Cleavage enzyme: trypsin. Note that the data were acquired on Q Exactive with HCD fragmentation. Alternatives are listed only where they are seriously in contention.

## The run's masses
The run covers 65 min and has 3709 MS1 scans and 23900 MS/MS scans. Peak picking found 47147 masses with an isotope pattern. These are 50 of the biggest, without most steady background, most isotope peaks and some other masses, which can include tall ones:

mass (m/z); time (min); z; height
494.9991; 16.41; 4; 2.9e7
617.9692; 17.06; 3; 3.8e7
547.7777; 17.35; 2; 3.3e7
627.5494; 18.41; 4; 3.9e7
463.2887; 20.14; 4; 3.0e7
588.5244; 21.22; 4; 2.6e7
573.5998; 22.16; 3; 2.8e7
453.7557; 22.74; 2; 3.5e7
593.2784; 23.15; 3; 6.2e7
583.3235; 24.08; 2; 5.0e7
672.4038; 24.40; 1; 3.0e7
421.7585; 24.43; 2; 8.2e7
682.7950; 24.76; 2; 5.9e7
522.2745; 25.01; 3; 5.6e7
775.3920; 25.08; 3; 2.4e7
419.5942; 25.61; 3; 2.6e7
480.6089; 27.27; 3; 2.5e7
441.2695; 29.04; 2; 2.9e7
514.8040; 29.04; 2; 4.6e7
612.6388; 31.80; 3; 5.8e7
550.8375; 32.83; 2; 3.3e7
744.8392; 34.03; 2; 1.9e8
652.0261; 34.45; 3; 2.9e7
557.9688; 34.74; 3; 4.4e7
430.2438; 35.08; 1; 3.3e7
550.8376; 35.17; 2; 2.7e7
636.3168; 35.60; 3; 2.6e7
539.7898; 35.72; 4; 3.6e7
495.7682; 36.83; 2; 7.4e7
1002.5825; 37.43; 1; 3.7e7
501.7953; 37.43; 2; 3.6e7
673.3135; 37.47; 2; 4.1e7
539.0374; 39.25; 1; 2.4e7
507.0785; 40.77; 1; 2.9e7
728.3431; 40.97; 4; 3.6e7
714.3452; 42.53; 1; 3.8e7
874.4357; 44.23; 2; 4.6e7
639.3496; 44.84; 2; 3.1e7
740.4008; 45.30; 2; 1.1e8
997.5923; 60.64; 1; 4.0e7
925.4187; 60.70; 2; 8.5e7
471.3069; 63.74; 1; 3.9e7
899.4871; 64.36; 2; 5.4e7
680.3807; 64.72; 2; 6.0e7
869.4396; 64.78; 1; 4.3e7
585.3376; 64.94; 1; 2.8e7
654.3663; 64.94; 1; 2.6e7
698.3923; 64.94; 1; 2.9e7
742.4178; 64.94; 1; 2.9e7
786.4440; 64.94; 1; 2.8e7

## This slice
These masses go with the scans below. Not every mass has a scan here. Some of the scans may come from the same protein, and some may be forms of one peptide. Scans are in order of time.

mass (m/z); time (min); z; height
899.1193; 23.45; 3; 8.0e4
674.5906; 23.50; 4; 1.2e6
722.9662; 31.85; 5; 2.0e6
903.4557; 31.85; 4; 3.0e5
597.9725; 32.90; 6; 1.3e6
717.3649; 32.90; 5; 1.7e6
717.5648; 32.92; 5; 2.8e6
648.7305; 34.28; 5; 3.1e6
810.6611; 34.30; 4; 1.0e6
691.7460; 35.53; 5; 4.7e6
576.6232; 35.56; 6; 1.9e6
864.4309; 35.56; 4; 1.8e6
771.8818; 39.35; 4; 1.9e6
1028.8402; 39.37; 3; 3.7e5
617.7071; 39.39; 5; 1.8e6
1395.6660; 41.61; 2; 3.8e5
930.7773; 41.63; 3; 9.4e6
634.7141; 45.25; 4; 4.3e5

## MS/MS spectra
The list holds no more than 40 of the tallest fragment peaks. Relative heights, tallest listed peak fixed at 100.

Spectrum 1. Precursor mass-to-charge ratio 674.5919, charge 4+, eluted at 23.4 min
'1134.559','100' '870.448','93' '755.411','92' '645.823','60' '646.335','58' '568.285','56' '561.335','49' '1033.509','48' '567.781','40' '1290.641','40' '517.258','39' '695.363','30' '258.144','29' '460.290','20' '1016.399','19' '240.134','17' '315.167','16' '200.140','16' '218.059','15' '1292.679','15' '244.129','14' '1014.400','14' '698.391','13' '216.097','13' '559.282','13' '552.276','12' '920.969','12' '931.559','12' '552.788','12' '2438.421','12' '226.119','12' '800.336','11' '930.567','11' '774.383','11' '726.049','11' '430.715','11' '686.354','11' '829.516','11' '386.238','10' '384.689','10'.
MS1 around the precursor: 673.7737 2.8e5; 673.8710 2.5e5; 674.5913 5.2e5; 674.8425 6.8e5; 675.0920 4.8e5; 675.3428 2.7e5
Annotation:
| m/z | ion |
|---|---|
| 460.290 | y4 |
| 561.335 | y5 +T |
| 698.391 | y6 +H |
| 755.411 | y7 +G |
| 870.448 | y8 +D |
| 1033.509 | y9 +Y |
| 517.258 | y9 2+ |
| 1134.559 | y10 +T |
| 567.781 | y10 2+ |
| 1290.641 | y12 +GV |
| 645.823 | y12 2+ |
| 695.363 | y13 2+ +V |
| 774.383 | y15 2+ +SA |
| 686.354 | y13-H2O 2+ |
| 430.715 | b8-H2O 2+ |
| 216.097 | a3 |
| 200.140 | internal AK |
| 240.134 | internal VSA-H2O |
| 258.144 | internal VSA |
| 315.167 | internal DAK |
| 568.285 | y10 2+ isotope |
Leading candidate: GDAKKYSQGNVSAVGVTYDGHTALTR
How sure: fairly high

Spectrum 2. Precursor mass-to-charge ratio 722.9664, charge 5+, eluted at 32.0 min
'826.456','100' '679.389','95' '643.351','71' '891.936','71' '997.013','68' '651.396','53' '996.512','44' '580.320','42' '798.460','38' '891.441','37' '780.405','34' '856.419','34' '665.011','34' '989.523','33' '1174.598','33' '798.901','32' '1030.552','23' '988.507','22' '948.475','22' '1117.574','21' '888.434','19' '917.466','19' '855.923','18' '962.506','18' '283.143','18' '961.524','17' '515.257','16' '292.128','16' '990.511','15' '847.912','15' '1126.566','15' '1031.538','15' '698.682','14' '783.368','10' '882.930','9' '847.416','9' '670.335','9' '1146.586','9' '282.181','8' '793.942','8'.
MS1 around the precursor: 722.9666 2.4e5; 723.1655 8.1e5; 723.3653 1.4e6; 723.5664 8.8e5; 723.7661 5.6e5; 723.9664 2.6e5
Annotation:
| m/z | ion |
|---|---|
| 643.351 | y6 |
| 780.405 | y7 +H |
| 917.466 | y8 +H |
| 1030.552 | y9 +I |
| 670.335 | y12 2+ +GHD |
| 798.901 | y15 2+ +GSL |
| 855.923 | y16 2+ +N |
| 891.441 | y17 2+ +A |
| 996.512 | y19 2+ +PI |
| 580.320 | b6 |
| 679.389 | b7 +V |
| 826.456 | b8 +F |
| 989.523 | b9 +Y |
| 1117.574 | b10 +Q |
| 1174.598 | b11 +G |
| 847.416 | y16-NH3 2+ |
| 882.930 | y17-NH3 2+ |
| 651.396 | a7 |
| 798.460 | a8 |
| 961.524 | a9 |
| 282.181 | internal PIA |
| 292.128 | internal YQ |
| 847.912 | y16-NH3 2+ isotope |
| 856.419 | y16 2+ isotope |
| 891.936 | y17 2+ isotope |
| 997.013 | y19 2+ isotope |
Leading candidate: RTPPAGVFYQGWSATPIANGSLGHDIHHPRGDAK
How sure: fairly high

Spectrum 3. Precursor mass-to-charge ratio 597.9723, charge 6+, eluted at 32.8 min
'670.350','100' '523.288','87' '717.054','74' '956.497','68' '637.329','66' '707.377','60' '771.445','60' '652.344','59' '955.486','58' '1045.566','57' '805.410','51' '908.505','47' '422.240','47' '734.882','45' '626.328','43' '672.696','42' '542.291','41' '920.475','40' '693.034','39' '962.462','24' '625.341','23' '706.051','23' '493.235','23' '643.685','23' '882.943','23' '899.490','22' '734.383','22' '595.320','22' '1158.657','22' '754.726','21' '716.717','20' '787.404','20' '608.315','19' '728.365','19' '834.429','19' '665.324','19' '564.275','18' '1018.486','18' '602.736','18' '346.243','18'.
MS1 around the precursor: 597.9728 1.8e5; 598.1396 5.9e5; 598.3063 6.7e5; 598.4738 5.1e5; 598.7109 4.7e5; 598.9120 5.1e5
Annotation:
| m/z | ion |
|---|---|
| 346.243 | y3 +AKK |
| 771.445 | y7 |
| 908.505 | y8 +H |
| 1045.566 | y9 +H |
| 1158.657 | y10 +I |
| 734.383 | y13 2+ +GHD |
| 834.429 | y15 2+ +SL |
| 955.486 | y18 2+ +ANG |
| 637.329 | y18 3+ |
| 707.377 | y20 3+ +PI |
| 523.288 | b6 |
| 670.350 | b7 +F |
| 1018.486 | b10 +YQG |
| 652.344 | b7-H2O |
| 422.240 | internal PPAGV |
| 625.341 | internal PRGDAK |
Leading candidate: TPPAGVFYQGWSATPIANGSLGHDIHHPRGDAKK
How sure: fairly high

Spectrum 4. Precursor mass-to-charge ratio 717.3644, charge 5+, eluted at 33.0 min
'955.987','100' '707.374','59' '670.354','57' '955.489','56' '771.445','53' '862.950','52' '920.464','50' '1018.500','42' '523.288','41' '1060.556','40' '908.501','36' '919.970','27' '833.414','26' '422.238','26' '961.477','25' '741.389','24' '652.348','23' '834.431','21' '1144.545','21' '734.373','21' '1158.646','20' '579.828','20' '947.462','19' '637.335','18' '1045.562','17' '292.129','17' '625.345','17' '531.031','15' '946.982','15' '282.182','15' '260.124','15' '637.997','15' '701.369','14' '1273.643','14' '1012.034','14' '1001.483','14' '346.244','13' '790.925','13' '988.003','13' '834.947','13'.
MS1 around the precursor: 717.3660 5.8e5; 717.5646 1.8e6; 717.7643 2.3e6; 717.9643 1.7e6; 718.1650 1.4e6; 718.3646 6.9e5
The same neutral mass as scan 3, in a different charge state and at about the same time. Shared peaks include that scan's y7, y8, y9, y10, y13 2+, y15 2+, y18 2+ and y20 3+.
Annotation:
| m/z | ion |
|---|---|
| 346.244 | y3 +AKK |
| 771.445 | y7 |
| 908.501 | y8 +H |
| 1045.562 | y9 +H |
| 1158.646 | y10 +I |
| 579.828 | y10 2+ |
| 637.335 | y11 2+ +D |
| 734.373 | y13 2+ +GH |
| 790.925 | y14 2+ +L |
| 834.431 | y15 2+ +S |
| 862.950 | y16 2+ +G |
| 919.970 | y17 2+ +N |
| 955.489 | y18 2+ +A |
| 1012.034 | y19 2+ +I |
| 1060.556 | y20 2+ +P |
| 707.374 | y20 3+ |
| 523.288 | b6 |
| 670.354 | b7 +F |
| 833.414 | b8 +Y |
| 961.477 | b9 +Q |
| 1018.500 | b10 +G |
| 946.982 | y18-NH3 2+ |
| 652.348 | b7-H2O |
| 1001.483 | b10-NH3 |
| 260.124 | internal SAT |
| 282.182 | internal PIA |
| 292.129 | internal YQ |
| 422.238 | internal PPAGV |
| 920.464 | y17 2+ isotope |
| 955.987 | y18 2+ isotope |
Leading candidate: TPPAGVFYQGWSATPIANGSLGHDIHHPRGDAKK
How sure: high

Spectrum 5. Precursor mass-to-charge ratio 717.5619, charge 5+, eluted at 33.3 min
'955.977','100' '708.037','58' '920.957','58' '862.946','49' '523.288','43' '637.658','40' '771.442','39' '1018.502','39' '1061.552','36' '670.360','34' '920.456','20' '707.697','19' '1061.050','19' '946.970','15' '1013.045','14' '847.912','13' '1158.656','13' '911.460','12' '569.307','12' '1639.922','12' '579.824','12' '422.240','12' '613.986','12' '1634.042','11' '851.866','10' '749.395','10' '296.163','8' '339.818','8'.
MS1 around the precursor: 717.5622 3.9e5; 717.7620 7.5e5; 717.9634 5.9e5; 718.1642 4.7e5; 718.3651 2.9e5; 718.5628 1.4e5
Against scan 3, the neutral mass is about 0.98 Da heavier. The peaks in common include scan 3's b6, b7, b10, y7 and y10. Shifted by that mass, divided by the ion's charge: scan 3's y18 2+ to 955.977, y18 3+ to 637.658, y20 3+ to 707.697.
Annotation:
| m/z | ion |
|---|---|
| 771.442 | y7 |
| 1158.656 | y10 +IHH |
| 579.824 | y10 2+ |
| 862.946 | y16 2+ |
| 920.456 | y17 2+ +N(+0.98) |
| 613.986 | y17 3+ |
| 955.977 | y18 2+ +A |
| 637.658 | y18 3+ |
| 1061.050 | y20 2+ +PI |
| 707.697 | y20 3+ |
| 296.163 | b3 +TPP |
| 523.288 | b6 +AGV |
| 670.360 | b7 +F |
| 1018.502 | b10 +YQG |
| 911.460 | y17-H2O 2+ |
| 946.970 | y18-H2O 2+ |
| 422.240 | internal PPAGV |
| 569.307 | internal PPAGVF |
| 1061.552 | y20 2+ isotope |
Leading candidate: TPPAGVFYQGWSATPIAN(+0.98)GSLGHDIHHPRGDAKK
How sure: fairly high

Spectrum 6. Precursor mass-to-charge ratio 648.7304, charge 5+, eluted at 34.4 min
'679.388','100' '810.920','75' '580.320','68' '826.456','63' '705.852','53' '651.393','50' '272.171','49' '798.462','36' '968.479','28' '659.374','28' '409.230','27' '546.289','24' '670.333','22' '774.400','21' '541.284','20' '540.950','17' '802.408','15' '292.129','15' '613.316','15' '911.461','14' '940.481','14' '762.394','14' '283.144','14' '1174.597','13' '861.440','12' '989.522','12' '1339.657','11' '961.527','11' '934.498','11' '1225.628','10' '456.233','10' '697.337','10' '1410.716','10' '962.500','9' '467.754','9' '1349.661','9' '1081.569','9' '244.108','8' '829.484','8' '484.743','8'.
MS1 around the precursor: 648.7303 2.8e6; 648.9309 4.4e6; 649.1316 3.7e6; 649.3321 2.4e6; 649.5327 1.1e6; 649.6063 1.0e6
Relative to scan 2, this peptide measures about 371.18 Da lighter. Recurring here: that scan's b6, b7, b8, b9 and b11. Shifted by that mass, divided by the ion's charge: that scan's y6 to 272.171 (y2 here), y7 to 409.230 (y3 here), y8 to 546.289 (y4 here), y9 to 659.374 (y5 here), y12 2+ to 484.743 (y8 2+ here).
Annotation:
| m/z | ion |
|---|---|
| 272.171 | y2 +PR |
| 409.230 | y3 +H |
| 546.289 | y4 +H |
| 659.374 | y5 +I |
| 774.400 | y6 +D |
| 911.461 | y7 +H |
| 456.233 | y7 2+ |
| 968.479 | y8 +G |
| 484.743 | y8 2+ |
| 1081.569 | y9 +L |
| 541.284 | y9 2+ |
| 1225.628 | y11 +GS |
| 613.316 | y11 2+ |
| 1339.657 | y12 +N |
| 670.333 | y12 2+ |
| 705.852 | y13 2+ +A |
| 762.394 | y14 2+ +I |
| 810.920 | y15 2+ +P |
| 540.950 | y15 3+ |
| 861.440 | y16 2+ +T |
| 940.481 | y18 2+ +SA |
| 580.320 | b6 |
| 679.388 | b7 +V |
| 826.456 | b8 +F |
| 989.522 | b9 +Y |
| 1174.597 | b11 +QG |
| 697.337 | y13-NH3 2+ |
| 802.408 | y15-NH3 2+ |
| 651.393 | a7 |
| 798.462 | a8 |
| 961.527 | a9 |
| 244.108 | internal GW |
| 292.129 | internal YQ |
Leading candidate: RTPPAGVFYQGWSATPIANGSLGHDIHHPR
How sure: high

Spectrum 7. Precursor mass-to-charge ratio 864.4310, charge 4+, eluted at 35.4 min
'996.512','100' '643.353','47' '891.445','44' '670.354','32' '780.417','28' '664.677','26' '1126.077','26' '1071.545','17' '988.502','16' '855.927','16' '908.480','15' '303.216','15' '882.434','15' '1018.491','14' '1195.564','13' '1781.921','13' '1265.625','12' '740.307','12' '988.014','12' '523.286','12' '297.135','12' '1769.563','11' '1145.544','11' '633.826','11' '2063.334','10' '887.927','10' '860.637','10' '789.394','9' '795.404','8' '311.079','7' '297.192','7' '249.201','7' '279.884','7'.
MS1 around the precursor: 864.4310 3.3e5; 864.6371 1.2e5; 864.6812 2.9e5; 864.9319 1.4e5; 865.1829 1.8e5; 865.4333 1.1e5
Compared with scan 4, this peptide measures about 128.09 Da lighter. The peaks in common include that scan's b6, b7 and b10. Shifted by that mass, divided by the ion's charge: that scan's y7 to 643.353 (y6 here), y8 to 780.417 (y7 here), y17 2+ to 855.927 (y16 2+ here), y18 2+ to 891.445 (y17 2+ here), y20 2+ to 996.512 (y19 2+ here).
Annotation:
| m/z | ion |
|---|---|
| 643.353 | y6 |
| 780.417 | y7 +H |
| 855.927 | y16 2+ |
| 891.445 | y17 2+ +A |
| 996.512 | y19 2+ +PI |
| 664.677 | y19 3+ |
| 1126.077 | y22 2+ +SAT |
| 523.286 | b6 |
| 670.354 | b7 +F |
| 1018.491 | b10 +YQG |
| 1265.625 | y11-NH3 |
| 882.434 | y17-H2O 2+ |
| 988.014 | y19-NH3 2+ |
Leading candidate: TPPAGVFYQGWSATPIANGSLGHDIHHPRGDAK
How sure: fairly high

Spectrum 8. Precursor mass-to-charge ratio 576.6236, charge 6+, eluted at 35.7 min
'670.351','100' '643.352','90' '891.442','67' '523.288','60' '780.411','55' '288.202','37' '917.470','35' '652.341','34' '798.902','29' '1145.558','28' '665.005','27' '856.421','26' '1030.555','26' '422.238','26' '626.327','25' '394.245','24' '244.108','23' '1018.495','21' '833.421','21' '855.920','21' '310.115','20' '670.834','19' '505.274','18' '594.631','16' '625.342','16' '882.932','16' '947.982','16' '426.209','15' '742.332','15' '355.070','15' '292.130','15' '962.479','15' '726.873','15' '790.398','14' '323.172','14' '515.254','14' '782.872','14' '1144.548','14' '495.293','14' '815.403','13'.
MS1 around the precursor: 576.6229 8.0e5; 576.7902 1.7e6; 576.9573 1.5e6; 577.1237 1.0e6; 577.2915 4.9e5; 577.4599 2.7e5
The same neutral mass as scan 7, at another charge and at about the same time. Shared peaks include that scan's b6, b7, b10, y6, y7, y16 2+ and y17 2+.
Annotation:
| m/z | ion |
|---|---|
| 643.352 | y6 |
| 780.411 | y7 +H |
| 917.470 | y8 +H |
| 1030.555 | y9 +I |
| 726.873 | y13 2+ |
| 798.902 | y15 2+ +GS |
| 855.920 | y16 2+ +N |
| 891.442 | y17 2+ +A |
| 594.631 | y17 3+ |
| 947.982 | y18 2+ +I |
| 523.288 | b6 |
| 670.351 | b7 +F |
| 833.421 | b8 +Y |
| 1018.495 | b10 +QG |
| 625.342 | y6-H2O |
| 626.327 | y6-NH3 |
| 790.398 | y15-NH3 2+ |
| 882.932 | y17-NH3 2+ |
| 505.274 | b6-H2O |
| 652.341 | b7-H2O |
| 815.403 | b8-H2O |
| 495.293 | a6 |
| 244.108 | internal GW |
| 292.130 | internal YQ |
| 310.115 | internal GHD |
| 323.172 | internal PPAG |
| 422.238 | internal PPAGV |
| 426.209 | internal PRGD |
| 856.421 | y16 2+ isotope |
Leading candidate: TPPAGVFYQGWSATPIANGSLGHDIHHPRGDAK
How sure: fairly high

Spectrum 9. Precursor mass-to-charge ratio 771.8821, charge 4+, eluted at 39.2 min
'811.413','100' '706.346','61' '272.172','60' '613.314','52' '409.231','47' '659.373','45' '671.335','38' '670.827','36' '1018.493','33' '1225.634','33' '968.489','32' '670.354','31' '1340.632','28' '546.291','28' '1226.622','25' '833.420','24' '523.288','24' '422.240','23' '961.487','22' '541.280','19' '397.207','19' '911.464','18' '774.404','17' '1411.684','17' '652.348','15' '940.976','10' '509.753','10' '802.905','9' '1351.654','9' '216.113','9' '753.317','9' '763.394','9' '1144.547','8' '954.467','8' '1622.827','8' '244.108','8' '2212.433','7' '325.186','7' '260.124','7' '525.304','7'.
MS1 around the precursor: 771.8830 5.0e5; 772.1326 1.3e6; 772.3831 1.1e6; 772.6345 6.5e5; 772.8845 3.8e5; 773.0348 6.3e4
Relative to scan 5, the neutral mass is about 499.27 Da lighter. Recurring here: that scan's b6, b7 and b10. Shifted by that mass, divided by the ion's charge: scan 5's y7 to 272.172 (y2 here), y10 to 659.373 (y5 here), y16 2+ to 613.314 (y11 2+ here), y17 2+ to 670.827 (y12 2+ here), y18 2+ to 706.346 (y13 2+ here).
Annotation:
| m/z | ion |
|---|---|
| 272.172 | y2 +PR |
| 409.231 | y3 +H |
| 546.291 | y4 +H |
| 659.373 | y5 +I |
| 774.404 | y6 +D |
| 911.464 | y7 +H |
| 968.489 | y8 +G |
| 541.280 | y9 2+ +L |
| 1225.634 | y11 +GS |
| 613.314 | y11 2+ |
| 1340.632 | y12 +N(+0.98) |
| 670.827 | y12 2+ |
| 1411.684 | y13 +A |
| 706.346 | y13 2+ |
| 811.413 | y15 2+ +PI |
| 940.976 | y18 2+ +SAT |
| 523.288 | b6 |
| 670.354 | b7 +F |
| 833.420 | b8 +Y |
| 961.487 | b9 +Q |
| 1018.493 | b10 +G |
| 802.905 | y15-NH3 2+ |
| 652.348 | b7-H2O |
| 216.113 | internal GW-CO |
| 244.108 | internal GW |
| 260.124 | internal SAT |
| 325.186 | internal PAGV |
| 397.207 | internal PIAN(+0.98) |
| 422.240 | internal PPAGV |
| 671.335 | y12 2+ isotope |
Leading candidate: TPPAGVFYQGWSATPIAN(+0.98)GSLGHDIHHPR
How sure: high

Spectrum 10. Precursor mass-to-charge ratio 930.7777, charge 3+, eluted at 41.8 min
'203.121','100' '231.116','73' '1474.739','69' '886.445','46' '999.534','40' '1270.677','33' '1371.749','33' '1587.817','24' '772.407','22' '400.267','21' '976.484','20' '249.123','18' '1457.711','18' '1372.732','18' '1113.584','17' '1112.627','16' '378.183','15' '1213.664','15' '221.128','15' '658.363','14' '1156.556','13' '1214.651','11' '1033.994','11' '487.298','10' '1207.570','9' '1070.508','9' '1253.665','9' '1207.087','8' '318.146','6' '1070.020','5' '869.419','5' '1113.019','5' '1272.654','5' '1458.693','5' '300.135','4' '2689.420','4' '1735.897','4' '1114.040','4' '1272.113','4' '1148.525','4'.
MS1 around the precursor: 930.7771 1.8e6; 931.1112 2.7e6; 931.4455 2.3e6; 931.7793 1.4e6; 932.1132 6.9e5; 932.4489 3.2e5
Annotation:
| m/z | ion |
|---|---|
| 400.267 | y3 +PKR |
| 487.298 | y4 +S |
| 658.363 | y6 +GN |
| 772.407 | y7 +N |
| 886.445 | y8 +N |
| 999.534 | y9 +L |
| 1112.627 | y10 +L |
| 1213.664 | y11 +T |
| 1270.677 | y12 +G |
| 1371.749 | y13 +T |
| 1474.739 | y14 +C |
| 1587.817 | y15 +I |
| 976.484 | y19 2+ |
| 1033.994 | y20 2+ +D |
| 1113.019 | y22 2+ +SA |
| 1156.556 | y23 2+ +S |
| 1207.087 | y24 2+ +T |
| 231.116 | b2 +MV |
| 378.183 | b3 +F |
| 869.419 | y8-NH3 |
| 1253.665 | y12-NH3 |
| 1457.711 | y14-NH3 |
| 1272.113 | y25-NH3 2+ |
| 203.121 | a2 |
| 221.128 | internal FT-CO |
| 249.123 | internal FT |
| 300.135 | internal ICT-H2O |
| 318.146 | internal ICT |
Leading candidate: MVFTSSADGGSYICTGTLLNNGNSPKR
How sure: high

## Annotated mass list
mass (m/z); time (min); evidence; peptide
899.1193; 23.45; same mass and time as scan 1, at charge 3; GDAKKYSQGNVSAVGVTYDGHTALTR
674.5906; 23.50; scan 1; GDAKKYSQGNVSAVGVTYDGHTALTR
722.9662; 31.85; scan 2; RTPPAGVFYQGWSATPIANGSLGHDIHHPRGDAK
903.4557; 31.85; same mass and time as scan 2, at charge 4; RTPPAGVFYQGWSATPIANGSLGHDIHHPRGDAK
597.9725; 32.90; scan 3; TPPAGVFYQGWSATPIANGSLGHDIHHPRGDAKK
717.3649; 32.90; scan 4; TPPAGVFYQGWSATPIANGSLGHDIHHPRGDAKK
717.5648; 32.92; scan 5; TPPAGVFYQGWSATPIAN(+0.98)GSLGHDIHHPRGDAKK
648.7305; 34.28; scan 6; RTPPAGVFYQGWSATPIANGSLGHDIHHPR
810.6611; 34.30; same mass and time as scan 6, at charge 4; RTPPAGVFYQGWSATPIANGSLGHDIHHPR
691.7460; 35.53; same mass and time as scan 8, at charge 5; TPPAGVFYQGWSATPIANGSLGHDIHHPRGDAK
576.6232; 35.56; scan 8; TPPAGVFYQGWSATPIANGSLGHDIHHPRGDAK
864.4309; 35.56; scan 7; TPPAGVFYQGWSATPIANGSLGHDIHHPRGDAK
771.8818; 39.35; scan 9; TPPAGVFYQGWSATPIAN(+0.98)GSLGHDIHHPR
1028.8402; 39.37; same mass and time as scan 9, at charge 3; TPPAGVFYQGWSATPIAN(+0.98)GSLGHDIHHPR
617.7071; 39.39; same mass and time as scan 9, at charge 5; TPPAGVFYQGWSATPIAN(+0.98)GSLGHDIHHPR
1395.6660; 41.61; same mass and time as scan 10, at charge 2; MVFTSSADGGSYICTGTLLNNGNSPKR
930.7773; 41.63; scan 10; MVFTSSADGGSYICTGTLLNNGNSPKR
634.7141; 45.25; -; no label